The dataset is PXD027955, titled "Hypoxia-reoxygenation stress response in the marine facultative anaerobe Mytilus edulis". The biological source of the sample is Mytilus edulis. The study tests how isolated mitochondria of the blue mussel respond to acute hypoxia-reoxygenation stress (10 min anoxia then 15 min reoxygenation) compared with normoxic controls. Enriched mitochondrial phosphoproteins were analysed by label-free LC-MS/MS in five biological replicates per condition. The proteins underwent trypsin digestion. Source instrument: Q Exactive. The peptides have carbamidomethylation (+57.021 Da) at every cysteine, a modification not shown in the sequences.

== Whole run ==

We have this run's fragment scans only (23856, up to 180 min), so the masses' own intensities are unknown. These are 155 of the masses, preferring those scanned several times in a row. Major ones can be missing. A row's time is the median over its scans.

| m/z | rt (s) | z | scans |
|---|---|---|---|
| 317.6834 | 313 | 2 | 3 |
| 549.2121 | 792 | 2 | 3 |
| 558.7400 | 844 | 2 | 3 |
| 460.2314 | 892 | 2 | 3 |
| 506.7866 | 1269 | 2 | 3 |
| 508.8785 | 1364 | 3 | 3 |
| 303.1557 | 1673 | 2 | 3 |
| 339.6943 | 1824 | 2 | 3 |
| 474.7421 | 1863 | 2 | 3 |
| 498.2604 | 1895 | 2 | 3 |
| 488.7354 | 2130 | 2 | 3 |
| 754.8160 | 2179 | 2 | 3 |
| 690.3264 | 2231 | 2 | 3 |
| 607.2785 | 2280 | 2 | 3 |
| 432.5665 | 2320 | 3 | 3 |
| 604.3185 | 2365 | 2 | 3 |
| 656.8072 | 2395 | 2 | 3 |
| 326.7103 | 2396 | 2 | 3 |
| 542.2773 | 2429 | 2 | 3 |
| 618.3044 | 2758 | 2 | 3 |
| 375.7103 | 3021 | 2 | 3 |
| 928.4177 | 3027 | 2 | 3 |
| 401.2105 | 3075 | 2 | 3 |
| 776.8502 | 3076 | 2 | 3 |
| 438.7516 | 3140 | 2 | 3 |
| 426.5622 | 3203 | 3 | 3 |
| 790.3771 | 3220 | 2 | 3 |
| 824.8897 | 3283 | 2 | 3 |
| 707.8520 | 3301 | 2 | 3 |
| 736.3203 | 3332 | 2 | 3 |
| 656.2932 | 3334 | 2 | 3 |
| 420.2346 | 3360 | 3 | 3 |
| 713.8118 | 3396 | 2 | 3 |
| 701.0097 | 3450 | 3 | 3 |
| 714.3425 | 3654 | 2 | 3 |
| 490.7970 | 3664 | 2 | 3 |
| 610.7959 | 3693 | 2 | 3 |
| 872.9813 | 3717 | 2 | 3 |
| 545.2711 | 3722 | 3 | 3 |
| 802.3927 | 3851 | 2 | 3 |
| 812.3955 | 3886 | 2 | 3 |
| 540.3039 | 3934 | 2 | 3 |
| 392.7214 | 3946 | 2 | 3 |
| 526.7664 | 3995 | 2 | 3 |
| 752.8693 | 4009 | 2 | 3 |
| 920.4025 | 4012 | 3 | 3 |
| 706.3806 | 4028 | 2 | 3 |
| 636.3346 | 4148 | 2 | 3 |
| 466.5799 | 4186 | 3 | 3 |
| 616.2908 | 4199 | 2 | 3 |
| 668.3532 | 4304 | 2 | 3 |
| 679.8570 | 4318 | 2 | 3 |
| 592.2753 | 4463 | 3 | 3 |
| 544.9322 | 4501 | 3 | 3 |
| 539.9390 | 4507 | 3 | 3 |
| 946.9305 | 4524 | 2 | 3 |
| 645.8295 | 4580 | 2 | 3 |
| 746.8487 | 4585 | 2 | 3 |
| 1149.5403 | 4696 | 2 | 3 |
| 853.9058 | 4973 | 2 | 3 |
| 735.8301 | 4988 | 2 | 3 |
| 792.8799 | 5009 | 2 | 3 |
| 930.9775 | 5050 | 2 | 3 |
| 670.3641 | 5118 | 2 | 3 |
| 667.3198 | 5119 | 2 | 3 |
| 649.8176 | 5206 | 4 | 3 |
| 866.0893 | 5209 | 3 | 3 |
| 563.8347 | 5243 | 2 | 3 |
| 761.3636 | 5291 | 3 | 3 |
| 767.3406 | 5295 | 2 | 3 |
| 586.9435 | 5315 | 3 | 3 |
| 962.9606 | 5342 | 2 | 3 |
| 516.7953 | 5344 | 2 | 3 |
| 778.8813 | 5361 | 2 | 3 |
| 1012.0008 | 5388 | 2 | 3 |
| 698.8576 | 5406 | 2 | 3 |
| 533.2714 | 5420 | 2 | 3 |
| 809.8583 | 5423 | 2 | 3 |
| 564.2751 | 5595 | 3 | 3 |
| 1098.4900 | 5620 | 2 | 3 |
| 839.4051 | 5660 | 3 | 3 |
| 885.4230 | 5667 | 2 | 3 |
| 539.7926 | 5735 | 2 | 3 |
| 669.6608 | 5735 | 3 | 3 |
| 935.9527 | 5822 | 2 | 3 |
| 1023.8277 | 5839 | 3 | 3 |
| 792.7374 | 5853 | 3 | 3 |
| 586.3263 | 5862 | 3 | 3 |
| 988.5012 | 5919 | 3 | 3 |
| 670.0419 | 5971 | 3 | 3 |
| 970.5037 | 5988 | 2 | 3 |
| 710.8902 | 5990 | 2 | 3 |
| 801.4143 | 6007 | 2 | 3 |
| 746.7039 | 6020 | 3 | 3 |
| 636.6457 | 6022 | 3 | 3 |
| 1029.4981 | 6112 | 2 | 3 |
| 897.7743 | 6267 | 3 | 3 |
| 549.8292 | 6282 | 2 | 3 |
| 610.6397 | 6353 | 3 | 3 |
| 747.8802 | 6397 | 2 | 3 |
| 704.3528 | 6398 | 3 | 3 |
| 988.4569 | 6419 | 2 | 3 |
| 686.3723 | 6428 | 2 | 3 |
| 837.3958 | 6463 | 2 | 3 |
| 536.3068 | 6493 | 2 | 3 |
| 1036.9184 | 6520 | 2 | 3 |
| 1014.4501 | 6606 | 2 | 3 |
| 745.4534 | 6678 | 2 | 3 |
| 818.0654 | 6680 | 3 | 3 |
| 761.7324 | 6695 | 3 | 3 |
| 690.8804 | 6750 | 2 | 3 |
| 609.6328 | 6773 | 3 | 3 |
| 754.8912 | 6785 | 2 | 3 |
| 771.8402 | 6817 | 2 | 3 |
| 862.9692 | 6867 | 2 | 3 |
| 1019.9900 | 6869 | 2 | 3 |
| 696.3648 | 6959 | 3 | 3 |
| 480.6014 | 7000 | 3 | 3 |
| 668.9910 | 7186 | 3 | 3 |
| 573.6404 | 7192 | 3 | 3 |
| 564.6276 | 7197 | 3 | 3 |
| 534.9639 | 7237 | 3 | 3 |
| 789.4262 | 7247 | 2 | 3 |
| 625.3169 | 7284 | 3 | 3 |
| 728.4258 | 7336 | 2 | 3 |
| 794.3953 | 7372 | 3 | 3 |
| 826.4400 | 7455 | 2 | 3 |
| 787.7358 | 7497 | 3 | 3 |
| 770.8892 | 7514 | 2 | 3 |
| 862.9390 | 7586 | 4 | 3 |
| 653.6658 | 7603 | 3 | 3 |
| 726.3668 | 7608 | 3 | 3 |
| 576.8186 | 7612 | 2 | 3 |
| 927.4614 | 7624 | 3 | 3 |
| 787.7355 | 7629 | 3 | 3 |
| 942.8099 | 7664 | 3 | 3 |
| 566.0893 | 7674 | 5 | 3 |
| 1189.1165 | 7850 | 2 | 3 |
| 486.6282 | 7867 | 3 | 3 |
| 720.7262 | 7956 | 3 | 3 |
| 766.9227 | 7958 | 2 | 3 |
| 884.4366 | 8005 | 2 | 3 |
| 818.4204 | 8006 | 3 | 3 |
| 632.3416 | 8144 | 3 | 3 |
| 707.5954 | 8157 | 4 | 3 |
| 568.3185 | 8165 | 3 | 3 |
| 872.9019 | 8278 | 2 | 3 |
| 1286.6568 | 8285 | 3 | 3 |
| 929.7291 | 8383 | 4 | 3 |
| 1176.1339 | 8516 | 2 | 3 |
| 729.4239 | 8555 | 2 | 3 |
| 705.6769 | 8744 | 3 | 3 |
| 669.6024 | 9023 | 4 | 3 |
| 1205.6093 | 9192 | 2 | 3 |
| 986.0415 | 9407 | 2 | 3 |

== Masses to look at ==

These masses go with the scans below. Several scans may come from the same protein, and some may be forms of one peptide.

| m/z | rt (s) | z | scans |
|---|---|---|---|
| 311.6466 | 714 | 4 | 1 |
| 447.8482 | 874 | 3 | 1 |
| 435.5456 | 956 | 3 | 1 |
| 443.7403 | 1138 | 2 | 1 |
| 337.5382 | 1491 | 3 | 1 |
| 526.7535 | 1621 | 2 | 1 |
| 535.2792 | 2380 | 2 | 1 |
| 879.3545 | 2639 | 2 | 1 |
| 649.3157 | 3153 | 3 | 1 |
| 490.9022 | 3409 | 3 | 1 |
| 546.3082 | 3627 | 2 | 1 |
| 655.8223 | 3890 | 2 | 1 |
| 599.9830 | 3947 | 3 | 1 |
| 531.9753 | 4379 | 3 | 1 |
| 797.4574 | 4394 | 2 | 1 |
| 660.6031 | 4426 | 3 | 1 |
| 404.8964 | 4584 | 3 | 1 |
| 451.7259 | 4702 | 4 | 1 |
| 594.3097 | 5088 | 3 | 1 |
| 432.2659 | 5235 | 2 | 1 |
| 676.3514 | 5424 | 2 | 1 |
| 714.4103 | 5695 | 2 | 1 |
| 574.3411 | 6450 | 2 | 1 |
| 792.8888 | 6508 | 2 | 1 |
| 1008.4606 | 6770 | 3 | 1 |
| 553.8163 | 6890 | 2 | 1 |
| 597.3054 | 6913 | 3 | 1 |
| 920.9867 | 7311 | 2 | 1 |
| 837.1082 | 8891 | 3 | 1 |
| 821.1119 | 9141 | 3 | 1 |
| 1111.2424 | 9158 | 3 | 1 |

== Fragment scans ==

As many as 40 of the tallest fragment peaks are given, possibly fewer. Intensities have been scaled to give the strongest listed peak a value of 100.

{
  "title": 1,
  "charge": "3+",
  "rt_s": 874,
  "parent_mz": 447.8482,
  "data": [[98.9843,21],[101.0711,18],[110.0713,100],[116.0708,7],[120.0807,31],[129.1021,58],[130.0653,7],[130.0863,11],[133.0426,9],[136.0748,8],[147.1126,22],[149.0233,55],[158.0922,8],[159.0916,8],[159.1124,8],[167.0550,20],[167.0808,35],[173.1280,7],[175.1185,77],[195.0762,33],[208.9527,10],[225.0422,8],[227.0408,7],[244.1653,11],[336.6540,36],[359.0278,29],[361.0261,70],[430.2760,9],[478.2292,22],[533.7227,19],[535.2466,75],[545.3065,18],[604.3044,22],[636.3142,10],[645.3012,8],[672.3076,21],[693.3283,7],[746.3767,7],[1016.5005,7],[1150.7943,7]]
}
Labelled peaks: y1 at 175.1185, y4 at 478.2292, y5 at 535.2466, y6 at 672.3076, y6++ at 336.6540, y9++ at 533.7227, y1-NH3 at 158.0922, a1 at 101.0711, immonium H at 110.0713, immonium F at 120.0807, immonium C(cam) at 133.0426
Possible sequences:
  QM(ox)CSFHGTSDR	confident, 99%
Source protein: TLDc domain-containing protein (MEDL_43653, A0A8S3TBC5)

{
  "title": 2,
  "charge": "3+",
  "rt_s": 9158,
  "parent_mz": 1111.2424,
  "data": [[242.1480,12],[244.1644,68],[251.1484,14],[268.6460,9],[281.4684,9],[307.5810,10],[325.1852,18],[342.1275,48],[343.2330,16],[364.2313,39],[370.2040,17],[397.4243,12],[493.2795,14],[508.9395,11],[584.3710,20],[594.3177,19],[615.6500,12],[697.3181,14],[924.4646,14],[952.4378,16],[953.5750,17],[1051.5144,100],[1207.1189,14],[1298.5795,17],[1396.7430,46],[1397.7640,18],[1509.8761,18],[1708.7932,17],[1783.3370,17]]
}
Labelled peaks: nothing assigned
Possible sequences: unidentified

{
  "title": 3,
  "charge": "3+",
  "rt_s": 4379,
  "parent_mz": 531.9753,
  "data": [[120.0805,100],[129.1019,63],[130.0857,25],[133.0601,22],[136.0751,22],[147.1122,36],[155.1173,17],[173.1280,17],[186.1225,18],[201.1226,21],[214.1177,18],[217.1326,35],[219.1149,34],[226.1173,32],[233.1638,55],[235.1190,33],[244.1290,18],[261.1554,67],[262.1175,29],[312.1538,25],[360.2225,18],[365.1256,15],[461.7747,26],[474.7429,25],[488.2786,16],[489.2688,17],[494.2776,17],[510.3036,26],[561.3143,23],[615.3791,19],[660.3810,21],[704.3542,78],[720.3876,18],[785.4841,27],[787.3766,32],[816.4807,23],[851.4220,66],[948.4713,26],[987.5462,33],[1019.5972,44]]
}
Labelled peaks: y1 at 147.1122, y3 at 360.2225, y6 at 615.3791, y8 at 785.4841, y9++ at 461.7747, y10 at 1019.5972, y10++ at 510.3036, y14+++ at 494.2776, b2 at 261.1554, y1-H2O at 129.1019, y1-NH3 at 130.0857, y2-NH3 at 244.1290, a2 at 233.1638, internal PHAVGV at 561.3143, immonium F at 120.0805
Possible sequences:
  IFNVTPHAVGVVVNK	confident, 99%
Source protein: Large ribosomal subunit protein eL21 (MEDL_38695, A0A8S3T170)
Further peaks fit a co-eluting peptide: IPFSEIEAR (2+, m/z 531.29): y4 at 488.2786, y6 at 704.3542, y7 at 851.4220, y8 at 948.4713

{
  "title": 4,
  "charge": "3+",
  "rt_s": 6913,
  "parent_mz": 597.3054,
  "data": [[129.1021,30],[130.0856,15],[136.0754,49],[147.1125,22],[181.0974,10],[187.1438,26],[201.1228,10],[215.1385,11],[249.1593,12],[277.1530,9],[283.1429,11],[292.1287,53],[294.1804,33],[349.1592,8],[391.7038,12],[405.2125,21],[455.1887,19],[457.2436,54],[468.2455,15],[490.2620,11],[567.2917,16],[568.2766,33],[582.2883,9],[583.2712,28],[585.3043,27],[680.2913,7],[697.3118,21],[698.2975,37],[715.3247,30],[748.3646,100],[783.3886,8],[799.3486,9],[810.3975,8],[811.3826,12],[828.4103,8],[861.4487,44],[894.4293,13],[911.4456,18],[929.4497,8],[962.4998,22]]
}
Labelled peaks: y1 at 147.1125, y2 at 294.1804, y3 at 457.2436, y4 at 585.3043, y5 at 748.3646, y6 at 861.4487, y7 at 962.4998, b6 at 715.3247, b7 at 828.4103, b8 at 929.4497, y1-H2O at 129.1021, y1-NH3 at 130.0856, y2-NH3 at 277.1530, y4-H2O at 567.2917, y4-NH3 at 568.2766, b4-NH3 at 468.2455, b5-H2O at 582.2883, b5-NH3 at 583.2712, b6-H2O at 697.3118, b6-NH3 at 698.2975, b6-H2O++ at 349.1592, b7-H2O at 810.3975, b7-NH3 at 811.3826, b8-H2O at 911.4456, internal LT-CO at 187.1438, internal LT at 215.1385, internal YQ at 292.1287, internal LYQ at 405.2125, internal YQY at 455.1887, immonium Y at 136.0754
Possible sequences:
  QDKLDN(deam)LTLYQYFK	probable, 95%
Source protein: Uncharacterized protein (MEDL_47722, A0A8S3TN38)

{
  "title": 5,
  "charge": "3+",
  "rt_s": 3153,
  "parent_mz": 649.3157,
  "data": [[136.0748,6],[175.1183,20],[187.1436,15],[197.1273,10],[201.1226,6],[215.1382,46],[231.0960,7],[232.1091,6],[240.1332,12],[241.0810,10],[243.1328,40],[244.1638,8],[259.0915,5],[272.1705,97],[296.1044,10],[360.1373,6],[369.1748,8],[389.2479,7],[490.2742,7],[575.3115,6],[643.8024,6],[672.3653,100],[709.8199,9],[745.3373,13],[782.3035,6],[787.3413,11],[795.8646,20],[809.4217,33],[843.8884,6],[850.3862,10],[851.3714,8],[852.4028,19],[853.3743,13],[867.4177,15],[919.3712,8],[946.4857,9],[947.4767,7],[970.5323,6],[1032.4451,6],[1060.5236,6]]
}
Labelled peaks: y1 at 175.1183, y3 at 389.2479, y5 at 575.3115, y6 at 672.3653, y7 at 809.4217, y8 at 946.4857, y9 at 1060.5236, y12++ at 709.8199, y13++ at 745.3373, y14++ at 795.8646, y15++ at 852.4028, b2 at 243.1328, y14-NH3++ at 787.3413, y15-NH3++ at 843.8884, a2 at 215.1382
Possible sequences:
  LELTADENNHHPGELTR	confident, 99%
Source protein: TLDc domain-containing protein (MEDL_43653, A0A8S3TBC5)

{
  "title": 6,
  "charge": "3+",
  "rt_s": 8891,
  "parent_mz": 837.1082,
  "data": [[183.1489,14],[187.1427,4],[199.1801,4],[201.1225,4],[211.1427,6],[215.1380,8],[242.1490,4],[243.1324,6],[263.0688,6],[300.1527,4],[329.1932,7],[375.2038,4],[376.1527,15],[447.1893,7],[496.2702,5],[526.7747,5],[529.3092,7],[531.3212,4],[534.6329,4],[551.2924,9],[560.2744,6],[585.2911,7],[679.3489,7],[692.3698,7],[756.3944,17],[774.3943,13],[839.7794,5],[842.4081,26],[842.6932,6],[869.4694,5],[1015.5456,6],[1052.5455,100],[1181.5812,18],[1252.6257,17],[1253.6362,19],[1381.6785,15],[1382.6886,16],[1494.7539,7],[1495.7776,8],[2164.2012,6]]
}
Labelled peaks: y4 at 551.2924, y5 at 679.3489, y6 at 842.4081, y8 at 1052.5455, y8++ at 526.7747, y9 at 1181.5812, y10 at 1252.6257, y11 at 1381.6785, y12 at 1494.7539, b2 at 263.0688, b3 at 376.1527, b4 at 447.1893, b5 at 560.2744, b9 at 1015.5456, b7-H2O at 756.3944, b8-H2O at 869.4694, internal PL-CO at 183.1489, internal LT-CO at 187.1427, internal PL at 211.1427, internal LT at 215.1380, internal LQ at 242.1490, internal IE at 243.1324, internal DLA at 300.1527, y10 13C at 1253.6362, y11 13C at 1382.6886
Possible sequences:
  M(ox)DLALLTLQIEAEPLYQTFQR	confident, 99%
Source protein: EEF2 (MEDL_35982, A0A8S3SWV3)

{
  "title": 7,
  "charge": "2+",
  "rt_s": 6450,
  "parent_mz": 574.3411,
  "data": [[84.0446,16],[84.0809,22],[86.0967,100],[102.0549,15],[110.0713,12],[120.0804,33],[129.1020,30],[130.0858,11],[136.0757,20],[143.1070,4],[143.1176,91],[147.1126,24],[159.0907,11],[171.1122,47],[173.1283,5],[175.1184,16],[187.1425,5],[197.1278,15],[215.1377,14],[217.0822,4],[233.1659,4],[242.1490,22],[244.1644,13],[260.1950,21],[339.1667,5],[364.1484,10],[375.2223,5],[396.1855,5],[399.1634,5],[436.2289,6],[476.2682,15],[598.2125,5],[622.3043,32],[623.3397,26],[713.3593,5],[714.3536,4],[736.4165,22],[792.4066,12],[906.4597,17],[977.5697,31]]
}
Labelled peaks: y1 at 147.1126, y2 at 260.1950, y3 at 375.2223, y4 at 476.2682, y5 at 623.3397, y6 at 736.4165, y9 at 977.5697, b2 at 171.1122, b3 at 242.1490, y1-H2O at 129.1020, y1-NH3 at 130.0858, a2 at 143.1176, internal TD at 217.0822, internal FTD at 364.1484, immonium K-NH3 at 84.0809, immonium L/I at 86.0967, immonium F at 120.0804
Possible sequences:
  AVAGLLFTDLK	confident, 99%
Source protein: NBAS (MEDL_23162, A0A8S3RI18)

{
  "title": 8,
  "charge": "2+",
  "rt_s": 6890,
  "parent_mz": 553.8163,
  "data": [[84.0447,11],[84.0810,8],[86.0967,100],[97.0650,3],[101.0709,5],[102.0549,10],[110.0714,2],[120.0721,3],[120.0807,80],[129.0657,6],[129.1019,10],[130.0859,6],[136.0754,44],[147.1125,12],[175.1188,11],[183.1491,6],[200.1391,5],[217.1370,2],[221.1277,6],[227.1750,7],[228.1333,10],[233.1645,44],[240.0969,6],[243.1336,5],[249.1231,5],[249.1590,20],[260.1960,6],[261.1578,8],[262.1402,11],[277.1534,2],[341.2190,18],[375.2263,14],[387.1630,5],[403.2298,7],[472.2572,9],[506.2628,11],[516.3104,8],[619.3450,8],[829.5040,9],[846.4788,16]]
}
Labelled peaks: y1 at 147.1125, y2 at 262.1402, y3 at 375.2263, y4 at 506.2628, y5 at 619.3450, y7 at 846.4788, b2 at 261.1578, y1-H2O at 129.1019, y1-NH3 at 130.0859, a2 at 233.1645, internal IN-CO at 200.1391, internal LL at 227.1750, internal IN at 228.1333, internal INL at 341.2190, internal NLLM at 472.2572, immonium K-NH3 at 84.0810, immonium L/I at 86.0967, immonium F at 120.0807
Possible sequences:
  FINLLMIDK	confident, 99%
Source protein: TRIB1_2 (MEDL_35368, A0A8S3SZ87)

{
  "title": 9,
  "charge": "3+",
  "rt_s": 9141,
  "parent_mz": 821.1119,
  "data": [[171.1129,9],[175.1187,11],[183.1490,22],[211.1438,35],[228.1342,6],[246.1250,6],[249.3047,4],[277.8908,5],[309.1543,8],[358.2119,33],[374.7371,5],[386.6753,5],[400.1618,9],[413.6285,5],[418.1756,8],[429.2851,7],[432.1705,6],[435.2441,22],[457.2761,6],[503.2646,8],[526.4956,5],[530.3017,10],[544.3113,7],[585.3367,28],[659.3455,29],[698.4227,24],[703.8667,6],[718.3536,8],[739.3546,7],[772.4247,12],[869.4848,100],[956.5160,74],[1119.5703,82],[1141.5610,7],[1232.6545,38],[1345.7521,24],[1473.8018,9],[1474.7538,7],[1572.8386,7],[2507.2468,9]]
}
Labelled peaks: y1 at 175.1187, y4 at 530.3017, y5 at 659.3455, y6 at 772.4247, y7 at 869.4848, y7++ at 435.2441, y8 at 956.5160, y9 at 1119.5703, y10 at 1232.6545, y11 at 1345.7521, y12 at 1473.8018, b2 at 171.1129, b4 at 418.1756, b4-H2O at 400.1618, internal IP-CO at 183.1490, internal IP at 211.1438, internal VQ at 228.1342, internal PLF at 358.2119, internal PLFV at 457.2761, internal PLFVQ at 585.3367, internal PLFVQL at 698.4227
Possible sequences:
  GLSCIPLFVQLLYSPIENIQR via the M+1 peak	probable, 95%
  GLSCIPLFVQ(deam)LLYSPIENIQR	unlikely, 5%
The extra dalton could be deamidation or an isotope peak.
Source protein: CTNNB1 (MEDL_30816, A0A8S3S9Q1)

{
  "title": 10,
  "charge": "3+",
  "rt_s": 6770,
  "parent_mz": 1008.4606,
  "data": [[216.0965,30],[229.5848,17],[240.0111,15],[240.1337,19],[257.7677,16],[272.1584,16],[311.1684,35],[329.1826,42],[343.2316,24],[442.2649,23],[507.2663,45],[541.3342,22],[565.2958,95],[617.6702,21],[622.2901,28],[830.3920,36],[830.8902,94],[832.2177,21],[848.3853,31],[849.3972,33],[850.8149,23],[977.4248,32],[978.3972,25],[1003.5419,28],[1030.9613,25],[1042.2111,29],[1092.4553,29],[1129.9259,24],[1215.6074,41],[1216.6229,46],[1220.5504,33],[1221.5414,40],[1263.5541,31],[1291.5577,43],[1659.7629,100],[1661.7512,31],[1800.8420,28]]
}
Labelled peaks: y4 at 507.2663, y5 at 622.2901, y7 at 848.3853, y8 at 977.4248, y9 at 1092.4553, y10 at 1220.5504, y14 at 1659.7629, y14++ at 830.3920, y18++ at 1030.9613, y23++ at 1291.5577, b2 at 216.0965, b3 at 329.1826, b4 at 442.2649, b3-H2O at 311.1684, internal IGT at 272.1584
Possible sequences:
  NTLIGTDTFGN(deam)NDPWGVKDEPEDFQGR	possible, 50%
  NTLIGTDTFGNN(deam)DPWGVKDEPEDFQGR	possible, 40%
Source protein: STX8 (MEDL_67456, A0A8S3VPX4)

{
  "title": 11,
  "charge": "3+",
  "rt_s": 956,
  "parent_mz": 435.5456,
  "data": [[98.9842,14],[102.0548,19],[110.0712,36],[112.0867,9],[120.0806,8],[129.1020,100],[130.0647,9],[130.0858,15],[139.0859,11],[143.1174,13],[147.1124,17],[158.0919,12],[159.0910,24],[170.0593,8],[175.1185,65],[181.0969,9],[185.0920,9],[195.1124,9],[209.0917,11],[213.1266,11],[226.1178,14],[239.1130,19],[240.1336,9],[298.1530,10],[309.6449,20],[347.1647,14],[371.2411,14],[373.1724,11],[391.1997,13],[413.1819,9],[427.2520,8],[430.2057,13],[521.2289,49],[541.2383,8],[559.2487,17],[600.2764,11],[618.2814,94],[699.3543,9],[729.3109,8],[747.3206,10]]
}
Labelled peaks: y1 at 175.1185, y3 at 347.1647, y5 at 521.2289, y6 at 618.2814, y6++ at 309.6449, y7 at 747.3206, b2++ at 158.0919, b3 at 430.2057, y4-NH3++ at 209.0917, y6-H2O at 600.2764, y7-H2O at 729.3109, b2-NH3 at 298.1530, b3-NH3 at 413.1819, internal PS at 185.0920, internal DKE at 373.1724, internal WDKE at 559.2487, immonium E at 102.0548, immonium R-NH3 at 112.0867, immonium W at 159.0910
Possible sequences:
  KWDKEPSSGDR	confident, 99%
Source protein: EEF2 (MEDL_35982, A0A8S3SWV3)

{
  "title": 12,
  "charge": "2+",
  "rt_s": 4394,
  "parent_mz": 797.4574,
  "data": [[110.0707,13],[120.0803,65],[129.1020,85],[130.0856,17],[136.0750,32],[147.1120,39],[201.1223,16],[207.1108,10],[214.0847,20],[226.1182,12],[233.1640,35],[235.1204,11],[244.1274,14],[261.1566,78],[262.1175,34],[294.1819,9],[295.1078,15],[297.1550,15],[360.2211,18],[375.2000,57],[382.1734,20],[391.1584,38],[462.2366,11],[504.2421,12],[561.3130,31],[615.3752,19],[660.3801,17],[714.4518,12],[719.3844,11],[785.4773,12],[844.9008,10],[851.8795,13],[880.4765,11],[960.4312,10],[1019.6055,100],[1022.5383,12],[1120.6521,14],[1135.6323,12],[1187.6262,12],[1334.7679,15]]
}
The same neutral mass as scan 3, in a different charge state and at about the same time. The peaks in common include scan 3's b2, y1, y3, y6, y8 and y10.
Labelled peaks: y1 at 147.1120, y3 at 360.2211, y6 at 615.3752, y7 at 714.4518, y8 at 785.4773, y10 at 1019.6055, y11 at 1120.6521, b2 at 261.1566, b3 at 375.2000, b8 at 880.4765, b11 at 1135.6323, y1-H2O at 129.1020, y1-NH3 at 130.0856, y2-NH3 at 244.1274, a2 at 233.1640, internal VT at 201.1223, internal FN at 262.1175, internal PHAVGV at 561.3130, immonium H at 110.0707, immonium F at 120.0803
Possible sequences:
  IFNVTPHAVGVVVNK	confident, 99%
Source protein: Large ribosomal subunit protein eL21 (MEDL_38695, A0A8S3T170)

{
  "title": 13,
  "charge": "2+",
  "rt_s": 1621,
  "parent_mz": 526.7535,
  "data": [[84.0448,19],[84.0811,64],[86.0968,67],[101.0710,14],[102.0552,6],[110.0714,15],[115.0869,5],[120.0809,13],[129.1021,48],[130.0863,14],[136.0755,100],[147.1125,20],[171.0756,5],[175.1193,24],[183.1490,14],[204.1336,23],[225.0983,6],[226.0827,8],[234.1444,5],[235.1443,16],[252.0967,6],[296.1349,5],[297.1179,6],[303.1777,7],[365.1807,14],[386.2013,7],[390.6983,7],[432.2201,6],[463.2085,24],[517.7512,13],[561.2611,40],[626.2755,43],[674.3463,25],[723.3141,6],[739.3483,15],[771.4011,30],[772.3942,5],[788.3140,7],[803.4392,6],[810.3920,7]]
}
Labelled peaks: y1 at 147.1125, y2 at 204.1336, y5 at 463.2085, y6 at 626.2755, y7 at 739.3483, y8 at 810.3920, y1-H2O at 129.1021, y1-NH3 at 130.0863, b2-H2O at 225.0983, b2-NH3 at 226.0827, b3-H2O at 296.1349, b3-NH3 at 297.1179, a1 at 101.0710, prec-H2O++ at 517.7512, immonium Q-NH3 at 84.0448, immonium K-NH3 at 84.0811, immonium L/I at 86.0968, immonium Y at 136.0755
Possible sequences:
  QNAIYGSDGK	confident, 99%
Source protein: CASP2 (MEDL_4902, A0A8S3PZP5)

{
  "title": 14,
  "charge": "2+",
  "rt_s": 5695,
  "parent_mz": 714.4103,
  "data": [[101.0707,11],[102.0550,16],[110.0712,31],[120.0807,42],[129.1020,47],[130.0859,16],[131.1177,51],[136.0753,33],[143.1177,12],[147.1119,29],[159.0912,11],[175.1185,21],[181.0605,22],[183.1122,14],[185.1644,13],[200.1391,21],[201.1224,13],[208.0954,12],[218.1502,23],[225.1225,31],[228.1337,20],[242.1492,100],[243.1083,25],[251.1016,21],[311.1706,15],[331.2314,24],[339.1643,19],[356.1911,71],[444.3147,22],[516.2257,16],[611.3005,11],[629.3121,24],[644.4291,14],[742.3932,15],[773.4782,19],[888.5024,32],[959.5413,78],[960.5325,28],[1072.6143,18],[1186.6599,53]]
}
Labelled peaks: y1 at 147.1119, y2 at 218.1502, y3 at 331.2314, y4 at 444.3147, y6 at 644.4291, y7 at 773.4782, y8 at 888.5024, y9 at 959.5413, y10 at 1072.6143, y11 at 1186.6599, b2 at 242.1492, b3 at 356.1911, y1-H2O at 129.1020, y1-NH3 at 130.0859, y2-H2O at 200.1391, y2-NH3 at 201.1224, b2-NH3 at 225.1225, b3-NH3 at 339.1643, internal NI at 228.1337, internal QN at 243.1083, immonium Q at 101.0707, immonium E at 102.0550
Possible sequences:
  IQNIADESLLLAK	confident, 99%
Source protein: Uncharacterized protein (MEDL_49841, A0A8S3TUS9)

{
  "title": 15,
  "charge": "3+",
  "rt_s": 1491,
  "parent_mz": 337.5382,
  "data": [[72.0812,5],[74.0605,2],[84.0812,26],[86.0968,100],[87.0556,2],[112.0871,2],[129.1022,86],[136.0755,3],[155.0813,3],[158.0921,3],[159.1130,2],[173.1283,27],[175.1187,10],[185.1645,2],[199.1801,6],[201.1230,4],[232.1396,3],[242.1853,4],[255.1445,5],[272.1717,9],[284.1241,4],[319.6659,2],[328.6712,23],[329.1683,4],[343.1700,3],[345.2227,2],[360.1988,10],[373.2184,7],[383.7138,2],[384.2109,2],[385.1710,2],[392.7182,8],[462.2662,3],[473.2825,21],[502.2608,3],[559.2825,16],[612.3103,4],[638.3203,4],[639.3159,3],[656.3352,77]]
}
Labelled peaks: y1 at 175.1187, y2 at 272.1717, y3 at 373.2184, y4 at 502.2608, y5 at 559.2825, y6 at 656.3352, y6++ at 328.6712, y7++ at 392.7182, y1-NH3 at 158.0921, y2-NH3 at 255.1445, y6-H2O at 638.3203, y6-H2O++ at 319.6659, y7-H2O++ at 383.7138, a2 at 199.1801, internal PG at 155.0813, internal LK at 242.1853, internal PGE at 284.1241, internal PGET at 385.1710, immonium T at 74.0605, immonium K-NH3 at 84.0812, immonium L/I at 86.0968, immonium R-NH3 at 112.0871
Possible sequences:
  LLKPGETPR	confident, 99%
Source protein: PGRMC1_2 (MEDL_12809, A0A8S3QME0)

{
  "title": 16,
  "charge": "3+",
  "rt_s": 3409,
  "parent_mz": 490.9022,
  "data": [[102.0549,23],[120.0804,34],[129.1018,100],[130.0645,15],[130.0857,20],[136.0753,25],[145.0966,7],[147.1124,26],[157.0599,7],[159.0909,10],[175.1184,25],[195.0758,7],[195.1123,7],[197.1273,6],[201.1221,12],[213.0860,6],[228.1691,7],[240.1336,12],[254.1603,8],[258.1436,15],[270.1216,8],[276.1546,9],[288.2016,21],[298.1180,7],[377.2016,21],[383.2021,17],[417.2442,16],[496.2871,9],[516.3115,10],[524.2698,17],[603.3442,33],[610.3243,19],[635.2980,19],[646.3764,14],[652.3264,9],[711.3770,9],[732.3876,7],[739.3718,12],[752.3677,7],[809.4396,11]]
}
Labelled peaks: y1 at 147.1124, y2 at 276.1546, y3 at 377.2016, y4 at 524.2698, y5 at 652.3264, b2 at 228.1691, y1-H2O at 129.1018, y1-NH3 at 130.0857, y2-H2O at 258.1436, y5-NH3 at 635.2980, immonium E at 102.0549, immonium F at 120.0804, immonium W at 159.0909
Possible sequences:
  VKEWEM(ox)QFTEK	confident, 99%
Source protein: PGRMC1_2 (MEDL_12809, A0A8S3QME0)

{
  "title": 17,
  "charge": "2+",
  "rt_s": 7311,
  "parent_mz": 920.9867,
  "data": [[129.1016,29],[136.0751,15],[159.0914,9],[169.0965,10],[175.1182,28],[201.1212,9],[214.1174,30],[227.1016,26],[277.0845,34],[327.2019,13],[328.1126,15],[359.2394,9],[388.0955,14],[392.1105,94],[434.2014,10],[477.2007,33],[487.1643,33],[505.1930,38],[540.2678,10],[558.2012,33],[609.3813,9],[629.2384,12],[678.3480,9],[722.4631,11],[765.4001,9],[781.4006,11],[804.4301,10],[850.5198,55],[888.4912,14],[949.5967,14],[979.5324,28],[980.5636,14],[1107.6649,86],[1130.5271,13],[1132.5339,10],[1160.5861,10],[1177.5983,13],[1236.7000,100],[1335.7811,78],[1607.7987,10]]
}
Labelled peaks: y1 at 175.1182, y3 at 359.2394, y5 at 609.3813, y6 at 722.4631, y8 at 850.5198, y9 at 949.5967, y11 at 1107.6649, y12 at 1236.7000, y13 at 1335.7811, b2 at 277.0845, b3 at 392.1105, b4 at 505.1930, b3-CH4SO at 328.1126, b5-CH4SO at 540.2678, a4 at 477.2007, internal TV at 201.1212
Possible sequences:
  M(ox)EDIVEGTVGALHILAR via the M+1 peak	confident, 99%
Source protein: CTNNB1 (MEDL_30816, A0A8S3S9Q1)

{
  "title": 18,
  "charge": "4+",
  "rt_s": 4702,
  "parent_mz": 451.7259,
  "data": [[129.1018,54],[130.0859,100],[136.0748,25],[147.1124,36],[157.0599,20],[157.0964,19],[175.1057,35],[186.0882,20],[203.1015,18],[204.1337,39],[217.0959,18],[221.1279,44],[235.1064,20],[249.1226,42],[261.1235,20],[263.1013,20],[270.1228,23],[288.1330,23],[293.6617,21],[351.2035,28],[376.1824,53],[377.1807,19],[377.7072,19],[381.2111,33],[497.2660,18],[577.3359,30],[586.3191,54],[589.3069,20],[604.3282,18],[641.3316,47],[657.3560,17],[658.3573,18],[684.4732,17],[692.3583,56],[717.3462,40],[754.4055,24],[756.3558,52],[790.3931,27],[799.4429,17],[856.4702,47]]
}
Labelled peaks: y1 at 147.1124, y2 at 204.1337, y3 at 351.2035, y5 at 589.3069, y7 at 799.4429, y8 at 856.4702, y9++ at 497.2660, b2 at 203.1015, y1-H2O at 129.1018, y1-NH3 at 130.0859, a2 at 175.1057
Possible sequences:
  TTFENAFHGPLHTFGK	confident, 99%
Source protein: TLDc domain-containing protein (MEDL_43653, A0A8S3TBC5)

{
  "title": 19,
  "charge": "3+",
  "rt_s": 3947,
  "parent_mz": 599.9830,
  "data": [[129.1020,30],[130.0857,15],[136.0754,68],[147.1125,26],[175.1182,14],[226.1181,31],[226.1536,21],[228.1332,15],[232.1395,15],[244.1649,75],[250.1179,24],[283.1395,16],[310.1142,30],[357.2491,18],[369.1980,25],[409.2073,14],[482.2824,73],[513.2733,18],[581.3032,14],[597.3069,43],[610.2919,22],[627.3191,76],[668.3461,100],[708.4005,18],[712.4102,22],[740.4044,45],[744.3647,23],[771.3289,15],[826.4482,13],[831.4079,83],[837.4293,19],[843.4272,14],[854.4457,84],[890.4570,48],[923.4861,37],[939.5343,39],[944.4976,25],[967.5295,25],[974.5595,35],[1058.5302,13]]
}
Labelled peaks: y1 at 175.1182, y2 at 232.1395, y3 at 369.1980, y4 at 482.2824, y5 at 597.3069, y6 at 668.3461, y7 at 831.4079, y8 at 944.4976, y9 at 1058.5302, b4 at 513.2733, b5 at 627.3191, b6 at 740.4044, b7 at 854.4457, b8 at 967.5295, b5-NH3 at 610.2919, a6 at 712.4102, a7 at 826.4482, a8 at 939.5343, internal NL at 228.1332, immonium Y at 136.0754
Possible sequences:
  QRVENLNLYADIHGR	confident, 99%
Source protein: Translocon-associated protein subunit delta (MEDL_66178, A0A8S3VLV0)

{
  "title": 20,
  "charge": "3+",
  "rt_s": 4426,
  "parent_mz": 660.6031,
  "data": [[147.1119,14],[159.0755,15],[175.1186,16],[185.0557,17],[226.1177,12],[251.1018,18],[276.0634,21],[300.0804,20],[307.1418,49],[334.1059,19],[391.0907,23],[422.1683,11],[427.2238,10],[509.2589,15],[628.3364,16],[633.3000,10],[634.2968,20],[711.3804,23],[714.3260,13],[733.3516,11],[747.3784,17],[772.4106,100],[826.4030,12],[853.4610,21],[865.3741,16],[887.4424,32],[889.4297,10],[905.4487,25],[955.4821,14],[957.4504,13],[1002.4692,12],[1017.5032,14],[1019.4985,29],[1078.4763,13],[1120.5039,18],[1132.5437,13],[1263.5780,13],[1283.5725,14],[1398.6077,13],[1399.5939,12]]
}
Labelled peaks: y1 at 147.1119, y2 at 307.1418, y3 at 422.1683, y6 at 733.3516, y8 at 1017.5032, y8++ at 509.2589, y9 at 1132.5437, y10 at 1263.5780, b2 at 276.0634, b3 at 391.0907
Possible sequences:
  DCDYYMDQRPTIDCK	confident, 99%
Source protein: Uncharacterized protein (MEDL_47722, A0A8S3TN38)

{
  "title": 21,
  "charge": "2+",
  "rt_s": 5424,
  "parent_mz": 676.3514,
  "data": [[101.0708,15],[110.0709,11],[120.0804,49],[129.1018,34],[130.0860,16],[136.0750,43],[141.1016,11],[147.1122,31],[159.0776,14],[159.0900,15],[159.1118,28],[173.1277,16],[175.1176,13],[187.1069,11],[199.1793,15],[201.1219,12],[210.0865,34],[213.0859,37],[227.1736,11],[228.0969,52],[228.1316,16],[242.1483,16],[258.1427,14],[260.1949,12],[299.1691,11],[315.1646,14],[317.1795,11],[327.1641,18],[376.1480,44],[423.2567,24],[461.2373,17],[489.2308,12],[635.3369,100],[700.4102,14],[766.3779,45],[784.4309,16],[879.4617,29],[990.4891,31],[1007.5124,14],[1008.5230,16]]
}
Labelled peaks: y1 at 147.1122, y2 at 260.1949, y3 at 423.2567, y5 at 635.3369, y6 at 766.3779, y7 at 879.4617, y8 at 1007.5124, b2 at 159.0776, y1-H2O at 129.1018, y1-NH3 at 130.0860, y8-NH3 at 990.4891, b3-H2O at 228.0969, b4-H2O at 327.1641, internal SV-CO at 159.1118, internal SV at 187.1069, internal PD at 213.0859, internal VQ at 228.1316, internal QL at 242.1483, internal SVQ at 315.1646, internal PDY at 376.1480, internal PDYL at 489.2308, immonium Q at 101.0708, immonium Y at 136.0750, y8 13C at 1008.5230
Possible sequences:
  ASSVQLMPDYLK	confident, 99%
Source protein: TRIB1_2 (MEDL_35368, A0A8S3SZ87)

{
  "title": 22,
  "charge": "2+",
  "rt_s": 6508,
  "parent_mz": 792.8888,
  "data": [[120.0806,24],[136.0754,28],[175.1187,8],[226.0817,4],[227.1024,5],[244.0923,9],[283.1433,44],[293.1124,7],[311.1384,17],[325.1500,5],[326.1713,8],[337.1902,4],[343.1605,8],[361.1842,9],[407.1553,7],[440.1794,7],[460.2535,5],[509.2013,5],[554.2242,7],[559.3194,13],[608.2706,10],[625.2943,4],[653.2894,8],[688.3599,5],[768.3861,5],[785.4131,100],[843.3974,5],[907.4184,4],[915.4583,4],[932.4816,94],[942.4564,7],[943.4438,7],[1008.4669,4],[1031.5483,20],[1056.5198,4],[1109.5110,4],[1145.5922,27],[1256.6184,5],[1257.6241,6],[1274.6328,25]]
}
Labelled peaks: y1 at 175.1187, y3 at 361.1842, y4 at 460.2535, y5 at 559.3194, y6 at 688.3599, y7 at 785.4131, y8 at 932.4816, y9 at 1031.5483, y10 at 1145.5922, y11 at 1274.6328, b2 at 311.1384, b3 at 440.1794, b4 at 554.2242, b5 at 653.2894, y7-NH3 at 768.3861, y8-NH3 at 915.4583, y11-H2O at 1256.6184, a2 at 283.1433, a5 at 625.2943, internal EN-H2O at 226.0817, internal PE at 227.1024, internal EN at 244.0923, internal YE at 293.1124, internal ENV-H2O at 325.1500, internal PEV at 326.1713, internal ENV at 343.1605, internal YEN at 407.1553, immonium F at 120.0806, immonium Y at 136.0754, y11-H2O 13C at 1257.6241
Possible sequences:
  FYENVFPEVVGER	confident, 99%
Source protein: Uncharacterized protein (MEDL_47722, A0A8S3TN38)

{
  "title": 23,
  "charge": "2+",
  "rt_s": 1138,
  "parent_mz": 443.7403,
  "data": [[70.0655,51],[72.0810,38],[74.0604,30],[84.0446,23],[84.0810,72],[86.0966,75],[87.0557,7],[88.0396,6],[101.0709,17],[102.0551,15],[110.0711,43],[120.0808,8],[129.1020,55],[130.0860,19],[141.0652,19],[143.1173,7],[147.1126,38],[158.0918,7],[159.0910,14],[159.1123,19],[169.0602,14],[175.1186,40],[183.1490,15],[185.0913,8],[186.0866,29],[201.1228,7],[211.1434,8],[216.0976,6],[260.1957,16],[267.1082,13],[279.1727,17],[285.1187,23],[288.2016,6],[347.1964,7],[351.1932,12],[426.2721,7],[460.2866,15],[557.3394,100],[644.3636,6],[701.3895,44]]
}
Labelled peaks: y1 at 175.1186, y4 at 460.2866, y5 at 557.3394, y5++ at 279.1727, y6 at 644.3636, y7 at 701.3895, b2 at 186.0866, b2-NH3 at 169.0602, a2 at 158.0918, internal PI-CO at 183.1490, internal SP at 185.0913, internal PI at 211.1434, immonium P at 70.0655, immonium T at 74.0604, immonium L/I at 86.0966, immonium N at 87.0557
Possible sequences:
  ANGSPIATR	probable, 90%
Source protein: Protein flightless-1 homolog,Protein flightless-1 (MEDL_56595, A0A8S3ULR6)

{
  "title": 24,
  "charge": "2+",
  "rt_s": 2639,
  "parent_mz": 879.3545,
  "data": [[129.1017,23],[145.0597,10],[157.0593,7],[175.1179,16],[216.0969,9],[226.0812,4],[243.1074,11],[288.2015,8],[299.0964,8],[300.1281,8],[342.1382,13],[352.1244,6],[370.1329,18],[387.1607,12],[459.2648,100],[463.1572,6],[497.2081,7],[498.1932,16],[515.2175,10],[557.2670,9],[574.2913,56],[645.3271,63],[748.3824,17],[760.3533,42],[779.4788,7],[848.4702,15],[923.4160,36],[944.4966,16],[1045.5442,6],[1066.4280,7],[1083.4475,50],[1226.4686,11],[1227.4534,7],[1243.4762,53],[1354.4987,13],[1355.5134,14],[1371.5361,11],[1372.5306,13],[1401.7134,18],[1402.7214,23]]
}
Labelled peaks: y1 at 175.1179, y2 at 288.2015, y4 at 459.2648, y5 at 574.2913, y6 at 645.3271, y7 at 760.3533, y8 at 923.4160, y9 at 1083.4475, y10 at 1243.4762, y11 at 1371.5361, b2 at 145.0597, b3 at 216.0969, b5 at 387.1607, b6 at 515.2175, y5-NH3 at 557.2670, y9-NH3 at 1066.4280, y11-NH3 at 1354.4987, b5-NH3 at 370.1329, b6-H2O at 497.2081, b6-NH3 at 498.1932, internal NQ at 243.1074, internal GNQ at 300.1281, y11-NH3 13C at 1355.5134, y11 13C at 1372.5306
Possible sequences:
  SGAGNQCCYDAN(deam)GNLR	confident, 98%
Source protein: Uncharacterized protein (MEDL_47722, A0A8S3TN38)

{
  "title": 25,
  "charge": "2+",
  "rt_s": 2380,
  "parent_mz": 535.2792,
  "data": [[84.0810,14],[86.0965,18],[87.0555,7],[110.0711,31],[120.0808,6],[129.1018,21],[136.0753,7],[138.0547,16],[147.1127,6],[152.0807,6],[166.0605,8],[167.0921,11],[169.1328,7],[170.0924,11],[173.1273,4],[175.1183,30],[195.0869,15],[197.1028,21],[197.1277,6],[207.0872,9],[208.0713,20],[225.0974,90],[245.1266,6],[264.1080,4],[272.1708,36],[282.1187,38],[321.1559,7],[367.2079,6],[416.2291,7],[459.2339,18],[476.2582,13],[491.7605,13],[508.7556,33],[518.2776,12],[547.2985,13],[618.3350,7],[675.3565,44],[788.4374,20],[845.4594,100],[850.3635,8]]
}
Labelled peaks: y1 at 175.1183, y4 at 476.2582, y5 at 547.2985, y6 at 618.3350, y7 at 675.3565, y8 at 788.4374, y9 at 845.4594, y10++ at 491.7605, b2 at 225.0974, b3 at 282.1187, y4-NH3 at 459.2339, b2-H2O at 207.0872, b3-H2O at 264.1080, a2 at 197.1028, internal HG-CO at 167.0921, internal HG at 195.0869, internal PF at 245.1266, immonium L/I at 86.0965, immonium H at 110.0711, immonium F at 120.0808
Possible sequences:
  SHGLGAAPFGR	confident, 99%
Source protein: Uncharacterized protein (MEDL_47722, A0A8S3TN38)

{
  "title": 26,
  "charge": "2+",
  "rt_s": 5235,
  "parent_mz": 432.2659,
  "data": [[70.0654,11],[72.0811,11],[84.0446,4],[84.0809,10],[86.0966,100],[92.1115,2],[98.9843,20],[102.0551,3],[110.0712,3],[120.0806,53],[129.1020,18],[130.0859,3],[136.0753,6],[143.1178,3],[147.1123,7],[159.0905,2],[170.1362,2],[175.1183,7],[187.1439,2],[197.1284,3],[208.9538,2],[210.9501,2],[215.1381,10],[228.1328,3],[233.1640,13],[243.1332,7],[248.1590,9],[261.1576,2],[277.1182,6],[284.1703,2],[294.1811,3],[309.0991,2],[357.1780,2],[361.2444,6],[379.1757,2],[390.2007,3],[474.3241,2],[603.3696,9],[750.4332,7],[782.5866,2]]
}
Labelled peaks: y1 at 147.1123, y2 at 248.1590, y3 at 361.2444, y4 at 474.3241, y5 at 603.3696, y6 at 750.4332, b2 at 261.1576, b3 at 390.2007, y1-H2O at 129.1020, y1-NH3 at 130.0859, a2 at 233.1640, internal IT-CO at 187.1439, internal IT-H2O at 197.1284, internal IT at 215.1381, internal EI at 243.1332, internal FE at 277.1182, immonium E-H2O at 84.0446, immonium K-NH3 at 84.0809, immonium L/I at 86.0966, immonium E at 102.0551, immonium F at 120.0806
Possible sequences:
  LFEIITK	possible, 50%
  LFELLTK	possible, 50%
I/L variants: identical fragment masses.
Source protein: Transmembrane protein 245 (MEDL_1430, A0A8S3PT53)

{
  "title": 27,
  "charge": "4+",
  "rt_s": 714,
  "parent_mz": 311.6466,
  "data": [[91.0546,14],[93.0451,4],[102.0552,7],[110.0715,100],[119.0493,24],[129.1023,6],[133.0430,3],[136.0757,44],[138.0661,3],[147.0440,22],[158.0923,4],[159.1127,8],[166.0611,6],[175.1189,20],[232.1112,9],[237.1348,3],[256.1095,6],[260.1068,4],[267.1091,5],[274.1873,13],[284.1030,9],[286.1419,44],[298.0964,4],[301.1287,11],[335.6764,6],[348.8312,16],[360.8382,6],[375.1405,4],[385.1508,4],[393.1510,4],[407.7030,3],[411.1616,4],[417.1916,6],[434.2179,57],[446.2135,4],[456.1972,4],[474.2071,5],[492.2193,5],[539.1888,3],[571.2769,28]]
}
Labelled peaks: y1 at 175.1189, y2 at 274.1873, y3 at 434.2179, y4 at 571.2769, y4++ at 286.1419, y5++ at 335.6764, y7++ at 407.7030, y9+++ at 360.8382, b2 at 301.1287, y1-NH3 at 158.0923, y3-NH3 at 417.1916, internal CV-CO at 232.1112, internal VH at 237.1348, internal CV at 260.1068, internal HE at 267.1091, internal HC at 298.0964, internal HEGS at 411.1616, immonium E at 102.0552, immonium H at 110.0715, immonium C(cam) at 133.0430, immonium Y at 136.0757
Possible sequences:
  YHEGSVHCVR	confident, 99%
Source protein: Uncharacterized protein (MEDL_47722, A0A8S3TN38)

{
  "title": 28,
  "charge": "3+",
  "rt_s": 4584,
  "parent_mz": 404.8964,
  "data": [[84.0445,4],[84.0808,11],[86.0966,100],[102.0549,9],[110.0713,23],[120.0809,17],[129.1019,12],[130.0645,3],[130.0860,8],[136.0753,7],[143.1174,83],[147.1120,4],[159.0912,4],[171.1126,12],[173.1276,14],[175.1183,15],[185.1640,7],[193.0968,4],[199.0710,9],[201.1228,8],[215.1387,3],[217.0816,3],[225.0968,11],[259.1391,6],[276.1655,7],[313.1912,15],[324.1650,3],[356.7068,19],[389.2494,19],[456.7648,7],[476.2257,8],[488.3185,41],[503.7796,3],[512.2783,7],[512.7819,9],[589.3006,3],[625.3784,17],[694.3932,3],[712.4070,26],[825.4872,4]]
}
Labelled peaks: y1 at 175.1183, y2 at 276.1655, y3 at 389.2494, y4 at 488.3185, y5 at 625.3784, y5++ at 313.1912, y6 at 712.4070, y6++ at 356.7068, y7 at 825.4872, y8++ at 456.7648, b2 at 171.1126, y2-NH3 at 259.1391, y6-H2O at 694.3932, y9-H2O++ at 512.2783, a2 at 143.1174, internal SL-CO at 173.1276, internal ES-H2O at 199.0710, internal SL at 201.1228, internal IT at 215.1387, internal ES at 217.0816, internal SH at 225.0968, internal SHV at 324.1650, immonium E-H2O at 84.0445, immonium L/I at 86.0966, immonium E at 102.0549, immonium H at 110.0713, y9-H2O++ 13C at 512.7819
Possible sequences:
  GLESLSHVITR via the M+1 peak	confident, 99%
Source protein: STX8 (MEDL_67456, A0A8S3VPX4)

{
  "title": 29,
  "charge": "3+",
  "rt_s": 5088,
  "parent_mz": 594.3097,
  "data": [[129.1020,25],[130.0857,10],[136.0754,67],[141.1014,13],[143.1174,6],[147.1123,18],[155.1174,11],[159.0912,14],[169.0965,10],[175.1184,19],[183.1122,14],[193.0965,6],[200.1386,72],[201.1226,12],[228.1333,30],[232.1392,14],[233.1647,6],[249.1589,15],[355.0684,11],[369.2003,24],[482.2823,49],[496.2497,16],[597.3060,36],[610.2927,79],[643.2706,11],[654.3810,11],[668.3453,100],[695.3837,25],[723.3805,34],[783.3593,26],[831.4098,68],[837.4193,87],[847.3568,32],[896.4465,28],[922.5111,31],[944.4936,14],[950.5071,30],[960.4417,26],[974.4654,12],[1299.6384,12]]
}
Against scan 19, the neutral mass is about 17.02 Da lighter. Shared peaks include that scan's y1, y2, y3, y4, y5, y6, y7 and y8. Shifted by that mass: scan 19's b4 to 496.2497, b5 to 610.2927, b6 to 723.3805, b7 to 837.4193, b8 to 950.5071.
Labelled peaks: y1 at 175.1184, y2 at 232.1392, y3 at 369.2003, y4 at 482.2823, y5 at 597.3060, y6 at 668.3453, y7 at 831.4098, y8 at 944.4936, b4 at 496.2497, b5 at 610.2927, b6 at 723.3805, b7 at 837.4193, b8 at 950.5071, b11 at 1299.6384, a6 at 695.3837, a8 at 922.5111, internal NL-CO at 200.1386, internal NL at 228.1333, immonium Y at 136.0754
Possible sequences:
  (pyro)-QRVENLNLYADIHGR	confident, 99%
Source protein: Translocon-associated protein subunit delta (MEDL_66178, A0A8S3VLV0)

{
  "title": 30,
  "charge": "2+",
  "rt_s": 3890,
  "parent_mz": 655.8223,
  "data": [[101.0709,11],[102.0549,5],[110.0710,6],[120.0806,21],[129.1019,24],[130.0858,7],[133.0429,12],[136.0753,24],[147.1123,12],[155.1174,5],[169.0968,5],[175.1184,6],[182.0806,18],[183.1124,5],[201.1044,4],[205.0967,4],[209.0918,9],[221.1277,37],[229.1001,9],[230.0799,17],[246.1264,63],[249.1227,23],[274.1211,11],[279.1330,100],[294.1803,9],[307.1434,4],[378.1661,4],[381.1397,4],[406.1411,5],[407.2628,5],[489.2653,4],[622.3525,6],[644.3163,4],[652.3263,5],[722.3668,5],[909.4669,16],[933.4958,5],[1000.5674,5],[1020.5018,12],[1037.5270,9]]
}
Labelled peaks: y1 at 147.1123, y2 at 294.1803, y3 at 407.2628, y5 at 622.3525, y8 at 909.4669, y9 at 1037.5270, b2 at 274.1211, y1-H2O at 129.1019, y1-NH3 at 130.0858, y9-NH3 at 1020.5018, a1 at 133.0429, a2 at 246.1264, immonium Q at 101.0709, immonium E at 102.0549, immonium F at 120.0806
Possible sequences:
  CLQGTESQIFK	confident, 99%
Source protein: Protein flightless-1 homolog,Protein flightless-1 (MEDL_56595, A0A8S3ULR6)

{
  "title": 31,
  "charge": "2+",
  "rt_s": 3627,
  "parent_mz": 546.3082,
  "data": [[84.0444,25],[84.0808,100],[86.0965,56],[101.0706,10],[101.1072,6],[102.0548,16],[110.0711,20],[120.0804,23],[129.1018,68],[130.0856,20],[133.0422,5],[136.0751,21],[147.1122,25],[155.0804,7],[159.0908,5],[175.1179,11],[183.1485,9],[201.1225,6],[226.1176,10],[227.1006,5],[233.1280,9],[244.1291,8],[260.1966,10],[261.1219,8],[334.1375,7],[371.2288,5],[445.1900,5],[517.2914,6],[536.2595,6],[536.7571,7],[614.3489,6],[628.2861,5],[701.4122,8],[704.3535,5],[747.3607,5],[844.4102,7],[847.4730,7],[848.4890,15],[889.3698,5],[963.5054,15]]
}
Labelled peaks: y1 at 147.1122, y2 at 260.1966, y4 at 517.2914, y6 at 701.4122, y7 at 848.4890, y8 at 963.5054, b2 at 244.1291, b6 at 704.3535, y1-H2O at 129.1018, y1-NH3 at 130.0856, y3-NH3 at 371.2288, b2-H2O at 226.1176, b2-NH3 at 227.1006, a1 at 101.1072, internal DFA at 334.1375, immonium E-H2O at 84.0444, immonium K-NH3 at 84.0808, immonium L/I at 86.0965, immonium Q at 101.0706, immonium E at 102.0548, immonium F at 120.0804
Possible sequences:
  KDFALEQLK	confident, 99%
Source protein: PGRMC1_2 (MEDL_12809, A0A8S3QME0)

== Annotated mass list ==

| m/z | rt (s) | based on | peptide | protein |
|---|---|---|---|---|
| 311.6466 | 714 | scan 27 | YHEGSVHCVR | Uncharacterized protein (A0A8S3TN38) |
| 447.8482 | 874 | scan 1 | QM(ox)CSFHGTSDR | TLDc domain-containing protein (A0A8S3TBC5) |
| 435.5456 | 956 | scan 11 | KWDKEPSSGDR | EEF2 (A0A8S3SWV3) |
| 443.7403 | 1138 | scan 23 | ANGSPIATR | Protein flightless-1 homolog,Protein flightless-1 (A0A8S3ULR6) |
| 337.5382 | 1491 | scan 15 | LLKPGETPR | PGRMC1_2 (A0A8S3QME0) |
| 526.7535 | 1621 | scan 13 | QNAIYGSDGK | CASP2 (A0A8S3PZP5) |
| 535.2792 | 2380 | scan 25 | SHGLGAAPFGR | Uncharacterized protein (A0A8S3TN38) |
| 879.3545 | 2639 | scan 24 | SGAGNQCCYDAN(deam)GNLR | Uncharacterized protein (A0A8S3TN38) |
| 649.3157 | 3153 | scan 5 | LELTADENNHHPGELTR | TLDc domain-containing protein (A0A8S3TBC5) |
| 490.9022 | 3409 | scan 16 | VKEWEM(ox)QFTEK | PGRMC1_2 (A0A8S3QME0) |
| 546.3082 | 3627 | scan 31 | KDFALEQLK | PGRMC1_2 (A0A8S3QME0) |
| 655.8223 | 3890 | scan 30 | CLQGTESQIFK | Protein flightless-1 homolog,Protein flightless-1 (A0A8S3ULR6) |
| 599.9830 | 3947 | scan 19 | QRVENLNLYADIHGR | Translocon-associated protein subunit delta (A0A8S3VLV0) |
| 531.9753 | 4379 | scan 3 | IFNVTPHAVGVVVNK | Large ribosomal subunit protein eL21 (A0A8S3T170) |
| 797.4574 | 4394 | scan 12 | IFNVTPHAVGVVVNK | Large ribosomal subunit protein eL21 (A0A8S3T170) |
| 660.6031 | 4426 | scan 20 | DCDYYMDQRPTIDCK | Uncharacterized protein (A0A8S3TN38) |
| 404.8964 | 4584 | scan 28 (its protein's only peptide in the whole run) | GLESLSHVITR via the M+1 peak | STX8 (A0A8S3VPX4) (rests on one peptide) |
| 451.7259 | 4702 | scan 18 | TTFENAFHGPLHTFGK | TLDc domain-containing protein (A0A8S3TBC5) |
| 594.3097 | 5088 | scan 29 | (pyro)-QRVENLNLYADIHGR | Translocon-associated protein subunit delta (A0A8S3VLV0) |
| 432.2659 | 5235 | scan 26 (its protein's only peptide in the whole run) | LFEIITK (I or L uncertain) | Transmembrane protein 245 (A0A8S3PT53) (rests on one peptide) |
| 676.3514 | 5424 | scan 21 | ASSVQLMPDYLK | TRIB1_2 (A0A8S3SZ87) |
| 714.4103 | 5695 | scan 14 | IQNIADESLLLAK | Uncharacterized protein (A0A8S3TUS9) |
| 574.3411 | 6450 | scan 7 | AVAGLLFTDLK | NBAS (A0A8S3RI18) |
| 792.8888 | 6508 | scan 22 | FYENVFPEVVGER | Uncharacterized protein (A0A8S3TN38) |
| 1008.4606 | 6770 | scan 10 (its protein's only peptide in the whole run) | NTLIGTDTFGN(deam)NDPWGVKDEPEDFQGR (uncertain) | STX8 (A0A8S3VPX4) (rests on one peptide) |
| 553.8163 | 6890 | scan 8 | FINLLMIDK | TRIB1_2 (A0A8S3SZ87) |
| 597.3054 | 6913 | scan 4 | QDKLDN(deam)LTLYQYFK | Uncharacterized protein (A0A8S3TN38) |
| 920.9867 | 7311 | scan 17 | M(ox)EDIVEGTVGALHILAR via the M+1 peak | CTNNB1 (A0A8S3S9Q1) |
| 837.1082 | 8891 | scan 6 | M(ox)DLALLTLQIEAEPLYQTFQR | EEF2 (A0A8S3SWV3) |
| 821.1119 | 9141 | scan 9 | GLSCIPLFVQLLYSPIENIQR via the M+1 peak | CTNNB1 (A0A8S3S9Q1) |
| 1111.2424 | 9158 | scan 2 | no label | - |

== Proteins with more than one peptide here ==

- Scans 1, 5 and 18: 3 peptides of TLDc domain-containing protein (MEDL_43653, A0A8S3TBC5). These scans cover residues 50-82 and 87-97 of its 478 residues.
- Scans 4, 20, 22, 24, 25 and 27: 6 peptides of Uncharacterized protein (MEDL_47722, A0A8S3TN38). These scans cover residues 477-486, 493-508, 522-532, 560-574, 625-637 and 776-789 of its 1950 residues.
- Scans 6 and 11: 2 peptides of EEF2 (MEDL_35982, A0A8S3SWV3). These scans cover residues 141-161 and 239-249 of its 533 residues.
- Scans 8 and 21: 2 peptides of TRIB1_2 (MEDL_35368, A0A8S3SZ87). These scans cover residues 446-466 of its 645 residues.
- Scans 9 and 17: 2 peptides of CTNNB1 (MEDL_30816, A0A8S3S9Q1). These scans cover residues 449-465 and 475-495 of its 686 residues.
- Scans 10 and 28: 2 peptides of STX8 (MEDL_67456, A0A8S3VPX4). These scans cover residues 106-132 and 151-161 of its 337 residues.
- Scans 15, 16 and 31: 3 peptides of PGRMC1_2 (MEDL_12809, A0A8S3QME0). These scans cover residues 64-72, 147-157 and 164-172 of its 193 residues.
- Scans 23 and 30: 2 peptides of Protein flightless-1 homolog,Protein flightless-1 (MEDL_56595, A0A8S3ULR6). These scans cover residues 1475-1485 and 1696-1704 of its 1738 residues.